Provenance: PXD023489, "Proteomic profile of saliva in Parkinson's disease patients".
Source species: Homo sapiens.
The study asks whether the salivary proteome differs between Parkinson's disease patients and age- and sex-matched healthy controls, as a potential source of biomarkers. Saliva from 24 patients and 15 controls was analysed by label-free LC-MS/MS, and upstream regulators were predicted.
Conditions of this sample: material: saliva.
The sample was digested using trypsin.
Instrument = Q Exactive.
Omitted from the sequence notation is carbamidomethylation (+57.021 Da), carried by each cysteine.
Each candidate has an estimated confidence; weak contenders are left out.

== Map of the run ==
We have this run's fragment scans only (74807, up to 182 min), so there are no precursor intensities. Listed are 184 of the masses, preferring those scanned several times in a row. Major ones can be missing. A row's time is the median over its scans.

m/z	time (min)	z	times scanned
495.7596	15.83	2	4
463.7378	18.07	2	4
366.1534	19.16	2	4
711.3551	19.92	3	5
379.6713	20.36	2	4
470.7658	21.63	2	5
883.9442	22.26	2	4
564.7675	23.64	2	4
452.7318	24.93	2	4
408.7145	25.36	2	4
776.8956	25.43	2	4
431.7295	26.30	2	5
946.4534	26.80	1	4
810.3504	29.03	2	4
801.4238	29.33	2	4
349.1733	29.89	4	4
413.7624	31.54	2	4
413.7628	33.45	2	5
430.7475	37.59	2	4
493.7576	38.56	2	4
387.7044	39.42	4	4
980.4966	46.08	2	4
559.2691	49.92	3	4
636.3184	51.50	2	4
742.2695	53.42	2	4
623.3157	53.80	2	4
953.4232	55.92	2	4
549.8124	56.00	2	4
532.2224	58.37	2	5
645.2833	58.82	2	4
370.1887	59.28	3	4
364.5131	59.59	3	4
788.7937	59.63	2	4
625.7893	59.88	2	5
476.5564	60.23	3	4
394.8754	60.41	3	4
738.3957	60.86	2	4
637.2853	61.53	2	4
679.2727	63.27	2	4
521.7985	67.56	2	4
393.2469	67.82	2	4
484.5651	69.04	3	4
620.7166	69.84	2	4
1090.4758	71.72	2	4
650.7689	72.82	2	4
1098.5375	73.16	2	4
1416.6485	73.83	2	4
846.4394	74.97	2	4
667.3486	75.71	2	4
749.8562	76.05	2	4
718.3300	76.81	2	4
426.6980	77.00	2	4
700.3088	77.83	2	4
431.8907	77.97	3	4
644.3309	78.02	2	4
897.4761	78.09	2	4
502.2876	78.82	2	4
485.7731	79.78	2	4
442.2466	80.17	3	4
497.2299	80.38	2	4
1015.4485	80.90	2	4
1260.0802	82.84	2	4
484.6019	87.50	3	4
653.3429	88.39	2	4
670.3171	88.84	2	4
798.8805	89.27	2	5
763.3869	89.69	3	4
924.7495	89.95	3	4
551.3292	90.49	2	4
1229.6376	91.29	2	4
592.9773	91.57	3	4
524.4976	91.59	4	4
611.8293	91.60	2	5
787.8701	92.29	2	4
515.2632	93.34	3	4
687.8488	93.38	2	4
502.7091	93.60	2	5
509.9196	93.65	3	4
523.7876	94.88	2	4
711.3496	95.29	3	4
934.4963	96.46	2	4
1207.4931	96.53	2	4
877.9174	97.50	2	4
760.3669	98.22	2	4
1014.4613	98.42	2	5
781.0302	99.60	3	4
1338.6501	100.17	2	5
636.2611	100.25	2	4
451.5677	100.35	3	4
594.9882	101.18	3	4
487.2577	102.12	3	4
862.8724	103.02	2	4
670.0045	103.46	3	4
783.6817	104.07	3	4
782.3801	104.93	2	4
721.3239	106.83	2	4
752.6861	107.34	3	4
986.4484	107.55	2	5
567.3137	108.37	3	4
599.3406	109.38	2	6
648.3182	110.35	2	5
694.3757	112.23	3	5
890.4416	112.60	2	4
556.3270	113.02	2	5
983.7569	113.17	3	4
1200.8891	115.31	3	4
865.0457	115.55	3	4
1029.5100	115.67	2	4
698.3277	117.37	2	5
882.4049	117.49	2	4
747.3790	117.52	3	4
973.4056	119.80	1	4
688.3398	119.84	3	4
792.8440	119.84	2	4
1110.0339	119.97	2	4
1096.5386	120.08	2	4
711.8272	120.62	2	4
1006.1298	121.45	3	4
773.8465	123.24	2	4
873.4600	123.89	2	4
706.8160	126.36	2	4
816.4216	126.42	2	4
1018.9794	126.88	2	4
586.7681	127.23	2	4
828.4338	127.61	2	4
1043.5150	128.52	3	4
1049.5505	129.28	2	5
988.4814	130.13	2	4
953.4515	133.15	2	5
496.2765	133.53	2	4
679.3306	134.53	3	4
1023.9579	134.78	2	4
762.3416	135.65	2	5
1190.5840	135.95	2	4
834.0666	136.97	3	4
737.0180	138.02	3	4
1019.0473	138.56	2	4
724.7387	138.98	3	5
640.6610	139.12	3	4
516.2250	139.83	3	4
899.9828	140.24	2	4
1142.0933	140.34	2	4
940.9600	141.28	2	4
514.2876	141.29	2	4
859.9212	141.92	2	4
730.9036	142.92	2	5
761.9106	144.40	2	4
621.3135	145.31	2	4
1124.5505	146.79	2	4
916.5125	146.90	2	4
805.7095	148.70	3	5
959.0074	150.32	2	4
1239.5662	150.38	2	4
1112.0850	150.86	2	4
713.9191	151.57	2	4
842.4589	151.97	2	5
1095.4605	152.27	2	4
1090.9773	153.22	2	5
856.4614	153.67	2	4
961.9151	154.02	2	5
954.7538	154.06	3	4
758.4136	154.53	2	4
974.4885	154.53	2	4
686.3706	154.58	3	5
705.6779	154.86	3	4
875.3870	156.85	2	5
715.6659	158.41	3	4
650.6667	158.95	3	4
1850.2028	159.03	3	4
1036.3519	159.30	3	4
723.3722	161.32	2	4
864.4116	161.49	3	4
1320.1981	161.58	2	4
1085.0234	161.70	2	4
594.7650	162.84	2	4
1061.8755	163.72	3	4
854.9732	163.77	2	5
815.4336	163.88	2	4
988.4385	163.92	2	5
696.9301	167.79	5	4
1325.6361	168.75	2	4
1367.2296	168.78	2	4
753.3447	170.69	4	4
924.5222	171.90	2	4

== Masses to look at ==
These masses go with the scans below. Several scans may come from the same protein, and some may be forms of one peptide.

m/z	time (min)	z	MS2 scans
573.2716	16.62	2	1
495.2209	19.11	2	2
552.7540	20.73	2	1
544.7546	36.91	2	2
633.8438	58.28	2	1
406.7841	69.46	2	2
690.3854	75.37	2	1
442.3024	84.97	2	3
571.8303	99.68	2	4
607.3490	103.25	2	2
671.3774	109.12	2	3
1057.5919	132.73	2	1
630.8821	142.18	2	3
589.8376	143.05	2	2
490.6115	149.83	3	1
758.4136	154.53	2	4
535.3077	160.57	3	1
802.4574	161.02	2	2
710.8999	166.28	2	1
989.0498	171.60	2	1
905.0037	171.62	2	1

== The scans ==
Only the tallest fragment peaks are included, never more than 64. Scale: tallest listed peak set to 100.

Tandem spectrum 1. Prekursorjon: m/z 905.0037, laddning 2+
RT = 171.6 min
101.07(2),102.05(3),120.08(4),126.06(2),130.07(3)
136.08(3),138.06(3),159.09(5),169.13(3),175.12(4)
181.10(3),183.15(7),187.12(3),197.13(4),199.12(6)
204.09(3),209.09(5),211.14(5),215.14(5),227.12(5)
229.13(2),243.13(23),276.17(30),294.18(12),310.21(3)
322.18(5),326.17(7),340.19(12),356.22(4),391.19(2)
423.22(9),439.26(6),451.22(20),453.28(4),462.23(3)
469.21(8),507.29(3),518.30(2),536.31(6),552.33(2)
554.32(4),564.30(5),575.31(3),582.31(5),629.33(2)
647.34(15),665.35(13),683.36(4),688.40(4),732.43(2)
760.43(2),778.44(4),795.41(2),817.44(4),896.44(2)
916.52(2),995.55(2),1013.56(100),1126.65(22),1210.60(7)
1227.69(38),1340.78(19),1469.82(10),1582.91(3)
Sequence: EPLELTLPVELLADTR
Probability: 0.99
Fragment ions: y1 at 175.12, PV internal at 197.13, b2-H2O at 209.09, PL internal at 211.14, LT internal at 215.14, LE internal at 243.13, y2 at 276.17, b3-H2O at 322.18, PVE internal at 326.17, b3 at 340.19, LEL internal at 356.22, y3 at 391.19, LPVE internal at 439.26, b4-H2O at 451.22, y4 at 462.23, a5 at 554.32, b5-H2O at 564.30, y5 at 575.31, b5 at 582.31, b6-H2O at 665.35, b6 at 683.36, y6 at 688.40, b7-H2O at 778.44, y7 at 817.44, y8 at 916.52, y9-H2O at 995.55, y9 at 1013.56, y10 at 1126.65, y11 at 1227.69, y12 at 1340.78, y13 at 1469.82, y14 at 1582.91

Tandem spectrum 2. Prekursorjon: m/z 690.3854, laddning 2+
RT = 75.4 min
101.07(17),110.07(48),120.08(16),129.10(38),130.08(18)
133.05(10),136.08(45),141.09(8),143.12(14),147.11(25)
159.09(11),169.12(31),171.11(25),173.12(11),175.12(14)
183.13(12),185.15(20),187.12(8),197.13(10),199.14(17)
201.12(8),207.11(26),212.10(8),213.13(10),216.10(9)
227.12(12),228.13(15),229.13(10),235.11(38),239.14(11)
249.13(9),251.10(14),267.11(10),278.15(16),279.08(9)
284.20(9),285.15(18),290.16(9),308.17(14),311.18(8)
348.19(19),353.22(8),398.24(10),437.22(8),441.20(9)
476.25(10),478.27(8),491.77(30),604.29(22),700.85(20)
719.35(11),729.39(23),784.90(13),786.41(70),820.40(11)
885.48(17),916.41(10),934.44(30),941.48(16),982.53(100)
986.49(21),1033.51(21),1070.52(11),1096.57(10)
Sequence: IGLNPVGPESQIR
Probability: 0.99
Fragment ions: immonium Q at 101.07, a2 at 143.12, y1 at 175.12, b3 at 284.20, b4 at 398.24, b5-NH3 at 478.27, y9++ at 491.77, y6 at 729.39, y7 at 786.41, y8 at 885.48, y9 at 982.53, y10 at 1096.57

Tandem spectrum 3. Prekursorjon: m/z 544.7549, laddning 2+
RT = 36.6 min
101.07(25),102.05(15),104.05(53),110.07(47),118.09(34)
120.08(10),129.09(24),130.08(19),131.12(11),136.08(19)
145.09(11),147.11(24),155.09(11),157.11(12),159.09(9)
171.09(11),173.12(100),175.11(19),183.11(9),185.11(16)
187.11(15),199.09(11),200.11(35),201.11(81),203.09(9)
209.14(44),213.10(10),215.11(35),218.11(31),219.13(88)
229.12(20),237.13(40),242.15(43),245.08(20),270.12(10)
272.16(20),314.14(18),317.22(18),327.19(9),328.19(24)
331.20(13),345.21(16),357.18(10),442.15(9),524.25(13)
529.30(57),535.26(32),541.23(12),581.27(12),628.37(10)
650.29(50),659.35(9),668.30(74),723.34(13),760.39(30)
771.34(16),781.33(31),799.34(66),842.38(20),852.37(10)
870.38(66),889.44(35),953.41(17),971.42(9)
Sequence: HVGTEGSMATV
Probability: 0.99
Fragment ions: immonium E at 102.05, immonium M at 104.05, immonium H at 110.07, y1 at 118.09, a2 at 209.14, y2 at 219.13, b2 at 237.13, y3-H2O at 272.16, b5 at 524.25, b6 at 581.27, b7-H2O at 650.29, b7 at 668.30, a8 at 771.34, b8-H2O at 781.33, b8 at 799.34, a9 at 842.38, b9 at 870.38, b10-H2O at 953.41, b10 at 971.42

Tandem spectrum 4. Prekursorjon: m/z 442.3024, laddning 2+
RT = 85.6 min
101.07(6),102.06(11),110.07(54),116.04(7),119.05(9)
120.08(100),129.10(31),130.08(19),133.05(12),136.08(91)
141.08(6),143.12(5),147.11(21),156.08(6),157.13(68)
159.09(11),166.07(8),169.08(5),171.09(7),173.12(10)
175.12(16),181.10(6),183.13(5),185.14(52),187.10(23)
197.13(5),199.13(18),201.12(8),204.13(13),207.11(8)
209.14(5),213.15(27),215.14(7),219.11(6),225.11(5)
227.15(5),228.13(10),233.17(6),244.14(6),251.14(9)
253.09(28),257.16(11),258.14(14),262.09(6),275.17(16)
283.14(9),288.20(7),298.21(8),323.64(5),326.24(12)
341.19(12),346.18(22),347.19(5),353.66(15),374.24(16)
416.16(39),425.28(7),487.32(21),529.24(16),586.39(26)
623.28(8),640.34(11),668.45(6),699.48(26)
Sequence: ALLVLVQK
Probability: 0.99
Fragment ions: immonium Q at 101.07, y1 at 147.11, y2-H2O at 257.16, y2-NH3 at 258.14, y2 at 275.17, b3 at 298.21, LLV internal at 326.24, y3 at 374.24, y4 at 487.32, y5 at 586.39, y6 at 699.48

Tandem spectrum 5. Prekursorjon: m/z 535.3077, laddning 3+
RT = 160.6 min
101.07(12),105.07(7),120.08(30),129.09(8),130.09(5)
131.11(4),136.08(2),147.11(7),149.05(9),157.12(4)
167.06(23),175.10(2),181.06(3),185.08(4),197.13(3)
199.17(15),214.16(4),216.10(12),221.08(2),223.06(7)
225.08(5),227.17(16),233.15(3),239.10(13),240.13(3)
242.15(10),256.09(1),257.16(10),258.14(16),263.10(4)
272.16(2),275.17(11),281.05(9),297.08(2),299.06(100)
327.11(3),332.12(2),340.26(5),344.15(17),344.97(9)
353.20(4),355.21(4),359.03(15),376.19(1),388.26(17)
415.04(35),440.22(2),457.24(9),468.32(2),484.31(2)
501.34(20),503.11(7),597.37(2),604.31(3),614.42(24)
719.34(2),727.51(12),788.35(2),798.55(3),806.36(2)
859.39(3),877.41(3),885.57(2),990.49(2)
Sequence: SQQLFDSALLLLQK
Probability: 0.99
Fragment ions: immonium Q at 101.07, immonium F at 120.08, y1-NH3 at 130.09, y1 at 147.11, b2 at 216.10, y2-NH3 at 258.14, SAL internal at 272.16, y2 at 275.17, LLL internal at 340.26, LFD internal at 376.19, y3 at 388.26, b4-NH3 at 440.22, b4 at 457.24, LLLQ internal at 468.32, y4-NH3 at 484.31, y4 at 501.34, b5 at 604.31, y5 at 614.42, b6 at 719.34, y6 at 727.51, b7-H2O at 788.35, y7 at 798.55, b7 at 806.36, b8-H2O at 859.39, b8 at 877.41, y8 at 885.57, b9 at 990.49

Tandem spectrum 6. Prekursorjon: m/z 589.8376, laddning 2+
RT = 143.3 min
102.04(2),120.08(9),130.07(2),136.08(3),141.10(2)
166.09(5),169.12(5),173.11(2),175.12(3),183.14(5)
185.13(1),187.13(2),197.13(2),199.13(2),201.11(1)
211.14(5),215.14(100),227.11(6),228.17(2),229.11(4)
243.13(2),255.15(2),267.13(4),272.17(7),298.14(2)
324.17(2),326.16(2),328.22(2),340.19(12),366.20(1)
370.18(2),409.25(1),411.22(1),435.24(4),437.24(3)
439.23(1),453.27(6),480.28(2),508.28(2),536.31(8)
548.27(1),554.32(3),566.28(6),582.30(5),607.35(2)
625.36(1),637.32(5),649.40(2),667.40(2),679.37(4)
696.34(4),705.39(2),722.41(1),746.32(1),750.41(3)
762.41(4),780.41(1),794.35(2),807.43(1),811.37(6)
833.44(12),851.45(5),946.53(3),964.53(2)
Sequence: APEPLELTLPV
Probability: 0.99
Fragment ions: a2 at 141.10, y2-H2O at 197.13, PL internal at 211.14, y2 at 215.14, LE internal at 243.13, b3 at 298.14, y3 at 328.22, EPL internal at 340.19, PEPL internal at 437.24, PLEL internal at 453.27, a5 at 480.28, b5 at 508.28, PLELT internal at 554.32, PEPLE internal at 566.28, b6 at 637.32, PLELTL internal at 667.40, PEPLEL internal at 679.37, a7 at 722.41, b7 at 750.41, b8-H2O at 833.44, b8 at 851.45, b9-H2O at 946.53, b9 at 964.53

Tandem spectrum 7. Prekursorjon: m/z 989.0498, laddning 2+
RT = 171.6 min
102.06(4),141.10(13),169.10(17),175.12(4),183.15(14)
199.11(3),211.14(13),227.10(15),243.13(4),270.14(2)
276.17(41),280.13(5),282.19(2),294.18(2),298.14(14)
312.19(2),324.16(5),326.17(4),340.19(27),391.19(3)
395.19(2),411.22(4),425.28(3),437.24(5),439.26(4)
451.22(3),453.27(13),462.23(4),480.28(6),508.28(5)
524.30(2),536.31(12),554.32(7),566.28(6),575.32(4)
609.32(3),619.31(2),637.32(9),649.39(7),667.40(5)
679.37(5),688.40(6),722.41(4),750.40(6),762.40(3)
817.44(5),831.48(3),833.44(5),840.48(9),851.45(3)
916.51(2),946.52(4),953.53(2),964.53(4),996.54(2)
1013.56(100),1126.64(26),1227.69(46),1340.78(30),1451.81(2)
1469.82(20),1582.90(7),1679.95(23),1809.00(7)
Compared with scan 1, the neutral mass is about 168.09 Da heavier. Recurring here: that scan's y7, y8, y9, y10, y11, y12, y13 and y14. Moved by the same mass: scan 1's b3 to 508.28 (b5 here), b5 to 750.40 (b7 here), b6 to 851.45 (b8 here).
Sequence: APEPLELTLPVELLADTR
Probability: 0.99
Fragment ions: immonium E at 102.06, a2 at 141.10, b2 at 169.10, y1 at 175.12, PL-CO internal at 183.15, PL internal at 211.14, PE internal at 227.10, LE internal at 243.13, a3 at 270.14, y2 at 276.17, b3-H2O at 280.13, TLP-H2O internal at 294.18, b3 at 298.14, TLP internal at 312.19, PVE internal at 326.17, EPL internal at 340.19, y3 at 391.19, b4 at 395.19, LTLP internal at 425.28, PEPL internal at 437.24, LPVE internal at 439.26, PLEL internal at 453.27, y4 at 462.23, a5 at 480.28, b5 at 508.28, PLELT internal at 554.32, PEPLE internal at 566.28, y5 at 575.32, a6 at 609.32, b6-H2O at 619.31, b6 at 637.32, PLELTL internal at 667.40, PEPLEL internal at 679.37, y6 at 688.40, a7 at 722.41, b7 at 750.40, y7 at 817.44, y15-H2O++ at 831.48, b8-H2O at 833.44, y15++ at 840.48, b8 at 851.45, y8 at 916.51, b9-H2O at 946.52, y17++ at 953.53, b9 at 964.53, y9-NH3 at 996.54, y9 at 1013.56, y10 at 1126.64, y11 at 1227.69, y12 at 1340.78, y13-H2O at 1451.81, y13 at 1469.82, y14 at 1582.90, y15 at 1679.95, y16 at 1809.00

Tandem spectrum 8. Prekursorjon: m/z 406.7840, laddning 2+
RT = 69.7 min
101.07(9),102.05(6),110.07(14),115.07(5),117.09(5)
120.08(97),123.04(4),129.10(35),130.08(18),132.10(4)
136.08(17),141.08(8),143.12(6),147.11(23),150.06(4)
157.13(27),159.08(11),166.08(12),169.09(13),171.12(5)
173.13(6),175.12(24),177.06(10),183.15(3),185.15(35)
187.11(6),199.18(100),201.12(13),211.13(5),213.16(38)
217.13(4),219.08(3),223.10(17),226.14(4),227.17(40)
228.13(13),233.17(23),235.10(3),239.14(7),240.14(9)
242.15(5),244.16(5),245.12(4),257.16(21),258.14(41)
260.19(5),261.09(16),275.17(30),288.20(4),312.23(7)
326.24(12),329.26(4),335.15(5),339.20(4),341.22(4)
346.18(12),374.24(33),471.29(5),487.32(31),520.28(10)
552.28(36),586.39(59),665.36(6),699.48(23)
Relative to scan 4, this peptide measures about 71.04 Da lighter. Recurring here: that scan's y1, y2, y3, y4, y5 and y6. Moved by the same mass: that scan's b3 to 227.17 (b2 here).
Sequence: LLVLVQK
Probability: 0.99
Fragment ions: immonium Q at 101.07, y1 at 147.11, a2 at 199.18, b2 at 227.17, y2-H2O at 257.16, y2-NH3 at 258.14, y2 at 275.17, VLV internal at 312.23, b3 at 326.24, LVQ internal at 341.22, y3 at 374.24, y4 at 487.32, y5 at 586.39, y6 at 699.48

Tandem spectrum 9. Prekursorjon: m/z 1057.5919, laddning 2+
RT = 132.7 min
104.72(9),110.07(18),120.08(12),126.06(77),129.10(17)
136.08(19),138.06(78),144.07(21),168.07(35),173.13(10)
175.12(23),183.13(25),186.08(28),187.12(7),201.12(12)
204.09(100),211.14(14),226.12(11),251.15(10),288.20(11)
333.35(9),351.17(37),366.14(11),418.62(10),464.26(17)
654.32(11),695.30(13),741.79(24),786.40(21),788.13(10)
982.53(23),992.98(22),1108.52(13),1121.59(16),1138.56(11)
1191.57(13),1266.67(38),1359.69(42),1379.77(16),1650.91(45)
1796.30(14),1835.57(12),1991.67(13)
Against scan 2, this peptide measures about 734.41 Da heavier. Recurring here: scan 2's y1, y7 and y9.
Sequence: NVHLGTLIGLNPVGPESQIR
Probability: 0.90
Fragment ions: immonium H at 110.07, y1 at 175.12, y2 at 288.20, b4 at 464.26, y7 at 786.40, y9 at 982.53, y12 at 1266.67, y13 at 1379.77, y16 at 1650.91

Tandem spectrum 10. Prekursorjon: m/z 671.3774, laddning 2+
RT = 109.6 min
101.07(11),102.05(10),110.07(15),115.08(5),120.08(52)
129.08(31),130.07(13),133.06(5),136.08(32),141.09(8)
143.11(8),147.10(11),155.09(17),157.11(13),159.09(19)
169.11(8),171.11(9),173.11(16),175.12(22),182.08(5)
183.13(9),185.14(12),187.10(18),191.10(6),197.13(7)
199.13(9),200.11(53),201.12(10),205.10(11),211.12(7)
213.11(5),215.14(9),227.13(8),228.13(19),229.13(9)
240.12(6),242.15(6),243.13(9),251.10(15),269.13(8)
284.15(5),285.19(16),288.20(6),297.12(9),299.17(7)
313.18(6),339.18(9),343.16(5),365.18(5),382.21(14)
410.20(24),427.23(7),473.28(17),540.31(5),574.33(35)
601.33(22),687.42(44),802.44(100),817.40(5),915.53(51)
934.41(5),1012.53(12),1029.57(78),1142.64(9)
Sequence: AGALNLDITGQLR
Probability: 0.99
Fragment ions: a2 at 101.07, y1 at 175.12, LN internal at 228.13, QL internal at 242.15, a4 at 285.19, y2 at 288.20, ALN internal at 299.17, b4 at 313.18, NLD internal at 343.16, b5-NH3 at 410.20, b5 at 427.23, y4 at 473.28, b6 at 540.31, y5 at 574.33, y6 at 687.42, y7 at 802.44, y8 at 915.53, y9-NH3 at 1012.53, y9 at 1029.57, y10 at 1142.64

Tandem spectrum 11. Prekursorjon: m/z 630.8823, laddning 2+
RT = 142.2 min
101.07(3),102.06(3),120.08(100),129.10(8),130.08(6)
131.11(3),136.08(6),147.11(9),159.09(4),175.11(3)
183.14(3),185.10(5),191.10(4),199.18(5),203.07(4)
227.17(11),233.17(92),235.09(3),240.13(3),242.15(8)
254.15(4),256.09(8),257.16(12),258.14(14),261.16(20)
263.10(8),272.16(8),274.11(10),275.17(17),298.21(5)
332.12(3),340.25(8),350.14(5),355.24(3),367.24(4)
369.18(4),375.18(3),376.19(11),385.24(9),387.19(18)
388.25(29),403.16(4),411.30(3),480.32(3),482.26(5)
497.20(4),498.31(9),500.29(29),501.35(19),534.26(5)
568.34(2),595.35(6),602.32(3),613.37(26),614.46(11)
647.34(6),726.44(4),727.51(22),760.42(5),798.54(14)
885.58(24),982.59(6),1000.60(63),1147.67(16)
Compared with scan 5, the neutral mass is about 343.15 Da lighter. The peaks in common include that scan's y1, y2, y3, y4, y6, y7 and y8. Moved by the same mass: scan 5's b5 to 261.16 (b2 here), b6 to 376.19 (b3 here), b8 to 534.26 (b5 here), b9 to 647.34 (b6 here).
Sequence: LFDSALLLLQK
Probability: 0.99
Fragment ions: immonium Q at 101.07, immonium F at 120.08, y1-NH3 at 130.08, y1 at 147.11, DS internal at 203.07, a2 at 233.17, LQ internal at 242.15, SAL-H2O internal at 254.15, DSA-H2O internal at 256.09, y2-NH3 at 258.14, b2 at 261.16, FD internal at 263.10, SAL internal at 272.16, DSA internal at 274.11, y2 at 275.17, FDS-H2O internal at 332.12, FDS internal at 350.14, LLQ internal at 355.24, b3 at 376.19, SALL internal at 385.24, y3 at 388.25, ALLL internal at 411.30, y4 at 501.35, b5 at 534.26, b6 at 647.34, y6 at 727.51, b7 at 760.42, y7 at 798.54, y8 at 885.58, y9-H2O at 982.59, y9 at 1000.60, y10 at 1147.67

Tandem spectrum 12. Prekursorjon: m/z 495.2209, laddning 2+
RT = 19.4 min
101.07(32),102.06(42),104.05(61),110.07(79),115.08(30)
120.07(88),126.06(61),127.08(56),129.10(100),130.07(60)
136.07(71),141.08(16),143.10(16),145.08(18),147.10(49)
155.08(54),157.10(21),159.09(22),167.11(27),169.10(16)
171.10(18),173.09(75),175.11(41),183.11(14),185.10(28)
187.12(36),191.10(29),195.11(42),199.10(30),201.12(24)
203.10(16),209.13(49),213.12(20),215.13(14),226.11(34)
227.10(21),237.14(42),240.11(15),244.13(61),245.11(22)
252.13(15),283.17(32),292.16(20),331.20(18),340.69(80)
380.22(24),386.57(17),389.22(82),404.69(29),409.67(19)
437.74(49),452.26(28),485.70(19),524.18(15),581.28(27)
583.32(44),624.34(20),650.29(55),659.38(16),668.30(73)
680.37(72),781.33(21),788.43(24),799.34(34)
Against scan 3, this peptide measures about 99.07 Da lighter. Recurring here: that scan's b2, b6, b7 and b8.
Sequence: HVGTEGSMAT
Probability: 0.70
Fragment ions: immonium M at 104.05, immonium H at 110.07, y2-H2O at 173.09, y2 at 191.10, b2 at 237.14, b6 at 581.28, b7-H2O at 650.29, b7 at 668.30, b8-H2O at 781.33, b8 at 799.34

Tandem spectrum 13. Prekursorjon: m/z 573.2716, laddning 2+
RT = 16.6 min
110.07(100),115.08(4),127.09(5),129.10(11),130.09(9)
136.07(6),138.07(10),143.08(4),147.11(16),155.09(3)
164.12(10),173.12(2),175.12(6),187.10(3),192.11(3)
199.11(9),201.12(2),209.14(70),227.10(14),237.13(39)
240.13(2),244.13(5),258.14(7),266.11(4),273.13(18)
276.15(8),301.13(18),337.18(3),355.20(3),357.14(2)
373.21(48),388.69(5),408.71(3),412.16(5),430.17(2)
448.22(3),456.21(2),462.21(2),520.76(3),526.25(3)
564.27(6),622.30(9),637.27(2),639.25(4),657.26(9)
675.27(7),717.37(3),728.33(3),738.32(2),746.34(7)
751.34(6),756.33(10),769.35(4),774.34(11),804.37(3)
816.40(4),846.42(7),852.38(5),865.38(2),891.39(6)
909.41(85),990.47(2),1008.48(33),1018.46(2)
Sequence: HVGTEGSMATVG
Probability: 0.80
Fragment ions: immonium H at 110.07, a2 at 209.14, b2 at 237.13, y3 at 276.15, prec-H2O++ at 564.27, y7 at 622.30, y8 at 751.34, y9 at 852.38, y10-H2O at 891.39, y10 at 909.41, y11-H2O at 990.47, y11 at 1008.48

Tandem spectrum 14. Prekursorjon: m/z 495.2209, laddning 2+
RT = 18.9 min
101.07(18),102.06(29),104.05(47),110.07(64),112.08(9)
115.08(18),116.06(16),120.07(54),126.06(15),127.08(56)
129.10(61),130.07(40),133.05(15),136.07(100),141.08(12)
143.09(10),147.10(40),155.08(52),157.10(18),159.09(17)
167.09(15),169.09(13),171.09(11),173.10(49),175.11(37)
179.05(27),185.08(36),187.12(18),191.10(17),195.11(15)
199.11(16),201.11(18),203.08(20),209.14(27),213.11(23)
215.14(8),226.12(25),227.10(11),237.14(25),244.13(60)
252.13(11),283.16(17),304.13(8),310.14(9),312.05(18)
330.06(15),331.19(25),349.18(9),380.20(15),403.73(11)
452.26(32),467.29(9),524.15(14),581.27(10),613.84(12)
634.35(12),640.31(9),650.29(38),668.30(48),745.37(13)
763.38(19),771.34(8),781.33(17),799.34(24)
Relative to scan 3, the neutral mass is about 99.07 Da lighter. Shared peaks include that scan's b2, b6, b7 and b8. Moved by the same mass: that scan's y2 to 120.07 (y1 here).
Sequence: HVGTEGSMAT
Probability: 0.99
Fragment ions: y1-H2O at 102.06, immonium M at 104.05, immonium H at 110.07, y1 at 120.07, y2 at 191.10, a2 at 209.14, b2 at 237.14, y3-H2O at 304.13, b6 at 581.27, a7 at 640.31, b7-H2O at 650.29, b7 at 668.30, a8 at 771.34, b8-H2O at 781.33, b8 at 799.34

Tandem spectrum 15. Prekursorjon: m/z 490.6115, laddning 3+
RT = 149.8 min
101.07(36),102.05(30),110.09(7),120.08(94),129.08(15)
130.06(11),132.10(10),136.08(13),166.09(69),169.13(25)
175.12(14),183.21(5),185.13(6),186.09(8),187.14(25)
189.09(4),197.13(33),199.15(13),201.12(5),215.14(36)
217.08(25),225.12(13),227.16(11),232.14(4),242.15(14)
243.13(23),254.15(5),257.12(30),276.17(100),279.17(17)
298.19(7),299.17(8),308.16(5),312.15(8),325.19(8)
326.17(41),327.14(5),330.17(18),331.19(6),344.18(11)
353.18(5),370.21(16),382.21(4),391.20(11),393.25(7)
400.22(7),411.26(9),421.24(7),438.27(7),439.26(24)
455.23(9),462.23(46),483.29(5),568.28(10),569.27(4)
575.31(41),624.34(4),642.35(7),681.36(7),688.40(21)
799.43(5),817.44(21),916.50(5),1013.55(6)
Against scan 1, the neutral mass is about 339.18 Da lighter. Recurring here: scan 1's y1, y2, y3, y4, y5, y6, y7 and y8. Moved by the same mass: scan 1's b5 to 243.13 (b2 here), b6 to 344.18 (b3 here).
Sequence: ELTLPVELLADTR
Probability: 0.99
Fragment ions: a1 at 102.05, PV-CO internal at 169.13, y1 at 175.12, LA internal at 185.13, DT-CO internal at 189.09, PV internal at 197.13, a2 at 215.14, DT internal at 217.08, b2-H2O at 225.12, b2 at 243.13, y2 at 276.17, b3-H2O at 326.17, b3 at 344.18, y3 at 391.20, y7-H2O++ at 400.22, TLPV internal at 411.26, b4-H2O at 439.26, y4 at 462.23, y5 at 575.31, y6 at 688.40, y7-H2O at 799.43, y7 at 817.44, y8 at 916.50

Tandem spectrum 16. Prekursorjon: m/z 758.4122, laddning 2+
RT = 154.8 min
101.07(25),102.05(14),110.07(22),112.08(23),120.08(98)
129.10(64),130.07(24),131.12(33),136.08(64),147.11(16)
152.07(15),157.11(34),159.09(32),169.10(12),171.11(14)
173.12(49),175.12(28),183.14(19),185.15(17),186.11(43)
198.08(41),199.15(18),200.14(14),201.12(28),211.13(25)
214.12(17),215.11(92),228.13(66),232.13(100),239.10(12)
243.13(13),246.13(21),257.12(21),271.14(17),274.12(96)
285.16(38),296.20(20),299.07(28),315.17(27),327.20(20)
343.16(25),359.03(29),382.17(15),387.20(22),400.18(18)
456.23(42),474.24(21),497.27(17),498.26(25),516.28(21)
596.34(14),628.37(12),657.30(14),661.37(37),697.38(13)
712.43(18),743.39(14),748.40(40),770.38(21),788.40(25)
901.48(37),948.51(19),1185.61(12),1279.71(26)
Sequence: LCLSISNLVQGVNV
Probability: 0.99
Fragment ions: immonium Q at 101.07, y2-H2O at 214.12, y2 at 232.13, a2 at 246.13, GVN internal at 271.14, b2 at 274.12, VQG internal at 285.16, ISN internal at 315.17, NLV internal at 327.20, b3 at 387.20, b4-H2O at 456.23, b4 at 474.24, y5 at 516.28, b7-H2O at 770.38, b7 at 788.40, b8 at 901.48

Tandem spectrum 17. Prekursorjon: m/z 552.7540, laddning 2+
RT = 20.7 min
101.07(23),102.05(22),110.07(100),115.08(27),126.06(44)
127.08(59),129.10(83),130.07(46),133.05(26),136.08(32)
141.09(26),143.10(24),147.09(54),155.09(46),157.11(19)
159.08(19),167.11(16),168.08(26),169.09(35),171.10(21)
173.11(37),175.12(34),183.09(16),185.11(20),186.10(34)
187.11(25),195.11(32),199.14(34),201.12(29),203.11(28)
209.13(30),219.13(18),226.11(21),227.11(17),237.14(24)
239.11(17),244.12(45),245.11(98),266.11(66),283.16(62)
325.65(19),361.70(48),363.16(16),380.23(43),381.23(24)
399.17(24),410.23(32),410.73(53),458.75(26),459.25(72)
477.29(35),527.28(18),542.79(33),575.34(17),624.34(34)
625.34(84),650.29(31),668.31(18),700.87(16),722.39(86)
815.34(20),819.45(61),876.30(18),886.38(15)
Compared with scan 3, the neutral mass is about 16.00 Da heavier. Recurring here: that scan's b2, b7 and y2. Moved by the same mass: that scan's b8 to 815.34, b9 to 886.38.
Sequence: HVGTEGSM(+15.99)ATV
Probability: 0.55
Fragment ions: immonium E at 102.05, immonium H at 110.07, y2 at 219.13, b2 at 237.14, b7-H2O++ at 325.65, b8-H2O++ at 399.17, b7-H2O at 650.29, b7 at 668.31, b8 at 815.34, b9 at 886.38

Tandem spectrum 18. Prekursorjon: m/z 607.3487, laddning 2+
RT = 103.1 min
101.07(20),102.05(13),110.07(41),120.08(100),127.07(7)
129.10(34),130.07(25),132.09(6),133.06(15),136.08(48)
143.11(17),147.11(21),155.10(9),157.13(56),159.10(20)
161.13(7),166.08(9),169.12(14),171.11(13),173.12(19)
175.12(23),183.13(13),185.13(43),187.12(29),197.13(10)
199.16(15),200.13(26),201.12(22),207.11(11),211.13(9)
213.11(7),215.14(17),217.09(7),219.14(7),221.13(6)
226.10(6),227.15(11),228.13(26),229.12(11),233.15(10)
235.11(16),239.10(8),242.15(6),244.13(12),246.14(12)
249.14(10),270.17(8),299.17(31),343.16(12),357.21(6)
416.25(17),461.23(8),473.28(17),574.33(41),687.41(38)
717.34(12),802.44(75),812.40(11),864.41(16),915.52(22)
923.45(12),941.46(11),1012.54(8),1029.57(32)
Compared with scan 10, this peptide measures about 128.06 Da lighter. Recurring here: that scan's y1, y4, y5, y6, y7, y8 and y9. Moved by the same mass: that scan's b4 to 185.13 (b2 here), b5 to 299.17 (b3 here).
Sequence: ALNLDITGQLR
Probability: 0.99
Fragment ions: immonium Q at 101.07, y1 at 175.12, b2 at 185.13, b3 at 299.17, NLD internal at 343.16, y4 at 473.28, y5 at 574.33, y6 at 687.41, y7 at 802.44, y8 at 915.52, y9-NH3 at 1012.54, y9 at 1029.57

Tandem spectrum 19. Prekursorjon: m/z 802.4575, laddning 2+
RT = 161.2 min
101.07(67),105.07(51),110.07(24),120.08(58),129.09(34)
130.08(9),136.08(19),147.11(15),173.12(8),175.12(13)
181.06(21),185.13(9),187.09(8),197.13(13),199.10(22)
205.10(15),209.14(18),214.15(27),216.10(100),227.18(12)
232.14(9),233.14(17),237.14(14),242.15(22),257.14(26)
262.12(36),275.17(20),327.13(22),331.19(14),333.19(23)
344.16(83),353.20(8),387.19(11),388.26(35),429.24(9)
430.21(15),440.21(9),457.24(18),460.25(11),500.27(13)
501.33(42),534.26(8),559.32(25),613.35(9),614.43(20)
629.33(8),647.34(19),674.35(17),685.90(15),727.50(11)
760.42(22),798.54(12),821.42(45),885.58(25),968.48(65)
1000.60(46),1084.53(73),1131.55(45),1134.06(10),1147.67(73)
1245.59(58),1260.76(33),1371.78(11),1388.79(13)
The same neutral mass as scan 5, in a different charge state. Recurring here: that scan's b4, y2, y3, y4, y5, y6, y7 and y8.
Sequence: SQQLFDSALLLLQK
Probability: 0.99
Fragment ions: immonium Q at 101.07, immonium F at 120.08, b2 at 216.10, y2 at 275.17, b3-NH3 at 327.13, b3 at 344.16, DSAL internal at 387.19, y3 at 388.26, b4-NH3 at 440.21, b4 at 457.24, y4 at 501.33, y5 at 614.43, y12-H2O++ at 685.90, y6 at 727.50, y7 at 798.54, y8 at 885.58, y9 at 1000.60, y10 at 1147.67, y11 at 1260.76, y12-NH3 at 1371.78, y12 at 1388.79

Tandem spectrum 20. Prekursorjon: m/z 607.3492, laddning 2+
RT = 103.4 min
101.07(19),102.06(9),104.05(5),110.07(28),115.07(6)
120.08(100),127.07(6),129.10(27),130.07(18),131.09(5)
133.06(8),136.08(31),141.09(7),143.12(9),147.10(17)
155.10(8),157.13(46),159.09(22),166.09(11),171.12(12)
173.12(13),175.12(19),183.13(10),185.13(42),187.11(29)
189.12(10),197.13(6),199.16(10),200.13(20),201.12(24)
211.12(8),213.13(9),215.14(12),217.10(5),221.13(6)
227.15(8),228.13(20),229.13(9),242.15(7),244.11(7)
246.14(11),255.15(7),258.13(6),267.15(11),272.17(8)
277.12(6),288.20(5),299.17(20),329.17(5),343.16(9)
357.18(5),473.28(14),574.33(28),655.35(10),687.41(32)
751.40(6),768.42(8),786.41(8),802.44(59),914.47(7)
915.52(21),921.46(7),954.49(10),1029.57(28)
The same precursor as scan 18 and at about the same time. Recurring here: that scan's b3, y1, y4, y5, y6, y7, y8 and y9.
Sequence: ALNLDITGQLR
Probability: 0.99
Fragment ions: immonium Q at 101.07, y1 at 175.12, y2 at 288.20, b3 at 299.17, NLD internal at 343.16, y4 at 473.28, y5 at 574.33, y6 at 687.41, y7 at 802.44, y8 at 915.52, y9 at 1029.57

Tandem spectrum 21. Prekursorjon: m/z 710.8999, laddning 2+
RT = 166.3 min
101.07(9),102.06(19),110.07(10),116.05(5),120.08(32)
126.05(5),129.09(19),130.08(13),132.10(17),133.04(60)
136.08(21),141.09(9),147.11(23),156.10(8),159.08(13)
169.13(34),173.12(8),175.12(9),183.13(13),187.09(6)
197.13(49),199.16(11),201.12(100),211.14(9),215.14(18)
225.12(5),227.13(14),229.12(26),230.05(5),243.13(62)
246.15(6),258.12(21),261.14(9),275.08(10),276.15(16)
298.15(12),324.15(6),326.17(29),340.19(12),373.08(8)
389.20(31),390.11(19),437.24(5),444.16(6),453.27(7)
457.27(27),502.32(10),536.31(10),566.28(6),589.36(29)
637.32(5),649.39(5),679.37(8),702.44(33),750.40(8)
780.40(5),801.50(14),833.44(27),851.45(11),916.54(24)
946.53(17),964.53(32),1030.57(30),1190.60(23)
Against scan 6, this peptide measures about 242.12 Da heavier. Shared peaks include scan 6's b6, b7, b8 and b9. Shifted by that mass: that scan's y2 to 457.27 (y4 here).
Sequence: APEPLELTLPVEL
Probability: 0.99
Fragment ions: immonium E at 102.06, y1 at 132.10, y2-H2O at 243.13, y2 at 261.14, y4 at 457.27, b6 at 637.32, b7 at 750.40, b8-H2O at 833.44, b8 at 851.45, b9-H2O at 946.53, b9 at 964.53

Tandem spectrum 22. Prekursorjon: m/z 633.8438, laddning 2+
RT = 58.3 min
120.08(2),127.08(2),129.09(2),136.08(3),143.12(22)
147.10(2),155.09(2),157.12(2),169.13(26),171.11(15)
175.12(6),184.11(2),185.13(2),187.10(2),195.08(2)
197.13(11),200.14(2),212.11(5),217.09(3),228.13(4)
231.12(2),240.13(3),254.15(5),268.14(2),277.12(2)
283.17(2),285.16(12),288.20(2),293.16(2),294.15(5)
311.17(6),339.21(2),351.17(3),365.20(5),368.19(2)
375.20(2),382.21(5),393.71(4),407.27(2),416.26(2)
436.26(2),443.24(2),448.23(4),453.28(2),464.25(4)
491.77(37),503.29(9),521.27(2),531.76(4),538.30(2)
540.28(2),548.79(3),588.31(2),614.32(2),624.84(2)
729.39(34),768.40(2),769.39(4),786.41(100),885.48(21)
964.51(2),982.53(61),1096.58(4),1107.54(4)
Relative to scan 2, this peptide measures about 113.08 Da lighter. Shared peaks include that scan's y1, y6, y7, y8, y9, y9++ and y10. Moved by the same mass: that scan's b4 to 285.16 (b3 here).
Sequence: GLNPVGPESQIR
Probability: 0.99
Fragment ions: a2 at 143.12, PV-CO internal at 169.13, y1 at 175.12, PV internal at 197.13, LN-CO internal at 200.14, LN internal at 228.13, PVG internal at 254.15, b3 at 285.16, y2 at 288.20, NPV internal at 311.17, y6++ at 365.20, NPVG internal at 368.19, b4 at 382.21, y7++ at 393.71, y3 at 416.26, y8++ at 443.24, b5-NH3 at 464.25, y9++ at 491.77, y4 at 503.29, b6-NH3 at 521.27, b6 at 538.30, y10-NH3++ at 540.28, y10++ at 548.79, y5-H2O at 614.32, prec-H2O++ at 624.84, y6 at 729.39, y7-H2O at 768.40, y7-NH3 at 769.39, y7 at 786.41, y8 at 885.48, y9-H2O at 964.51, y9 at 982.53, y10 at 1096.58

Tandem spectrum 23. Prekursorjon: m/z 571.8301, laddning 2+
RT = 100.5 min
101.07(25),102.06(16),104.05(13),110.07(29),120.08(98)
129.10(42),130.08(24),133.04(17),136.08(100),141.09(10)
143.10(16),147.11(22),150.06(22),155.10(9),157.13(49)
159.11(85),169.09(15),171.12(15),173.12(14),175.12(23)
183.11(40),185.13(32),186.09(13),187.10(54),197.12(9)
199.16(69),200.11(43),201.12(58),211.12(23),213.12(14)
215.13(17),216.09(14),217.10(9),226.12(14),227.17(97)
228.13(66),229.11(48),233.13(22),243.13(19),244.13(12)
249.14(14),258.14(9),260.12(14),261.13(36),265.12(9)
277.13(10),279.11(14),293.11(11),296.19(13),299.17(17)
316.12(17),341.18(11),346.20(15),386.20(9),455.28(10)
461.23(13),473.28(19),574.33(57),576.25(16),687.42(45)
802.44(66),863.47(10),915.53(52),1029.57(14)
Relative to scan 18, the neutral mass is about 71.04 Da lighter. Shared peaks include scan 18's y1, y4, y5, y6, y7, y8 and y9.
Sequence: LNLDITGQLR
Probability: 0.99
Fragment ions: immonium Q at 101.07, y1 at 175.12, y4 at 473.28, y5 at 574.33, y6 at 687.42, y7 at 802.44, y8 at 915.53, y9 at 1029.57

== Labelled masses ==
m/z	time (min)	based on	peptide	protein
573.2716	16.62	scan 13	HVGTEGSMATVG (uncertain)	BPIFB2, if the peptide is right
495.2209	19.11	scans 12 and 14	HVGTEGSMAT	BPIFB2
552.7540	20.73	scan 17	HVGTEGSM(+15.99)ATV (uncertain)	BPIFB2, if the peptide is right
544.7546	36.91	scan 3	HVGTEGSMATV	BPIFB2
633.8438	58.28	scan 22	GLNPVGPESQIR	BPIFB2
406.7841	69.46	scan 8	LLVLVQK	BPIFB2 (or a close relative)
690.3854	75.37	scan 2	IGLNPVGPESQIR	BPIFB2
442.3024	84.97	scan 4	ALLVLVQK	BPIFB2
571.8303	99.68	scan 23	LNLDITGQLR	BPIFB2
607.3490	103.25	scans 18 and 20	ALNLDITGQLR	BPIFB2
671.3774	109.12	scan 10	AGALNLDITGQLR	BPIFB2
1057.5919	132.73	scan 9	NVHLGTLIGLNPVGPESQIR	BPIFB2
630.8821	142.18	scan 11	LFDSALLLLQK	BPIFB2
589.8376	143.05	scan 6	APEPLELTLPV	BPIFB2
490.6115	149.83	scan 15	ELTLPVELLADTR	BPIFB2
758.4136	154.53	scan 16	LCLSISNLVQGVNV	BPIFB2
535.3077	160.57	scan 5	SQQLFDSALLLLQK	BPIFB2
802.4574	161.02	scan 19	SQQLFDSALLLLQK	BPIFB2
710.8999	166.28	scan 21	APEPLELTLPVEL	BPIFB2
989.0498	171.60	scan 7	APEPLELTLPVELLADTR	BPIFB2
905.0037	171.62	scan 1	EPLELTLPVELLADTR	BPIFB2

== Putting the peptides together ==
- Scans 1, 2, 3, 4, 5, 6, 7, 8, 9, 10, 11, 14, 15, 16, 18, 19, 20, 21, 22 and 23: 18 peptides of BPI fold-containing family B member 2 (BPIFB2, Q8N4F0). These scans cover residues 104-121, 156-163, 173-204, 247-257 and 260-286 of its 458 residues. 1 of the peptides could also come from a close relative. Scans 12, 13 and 17 may belong here too.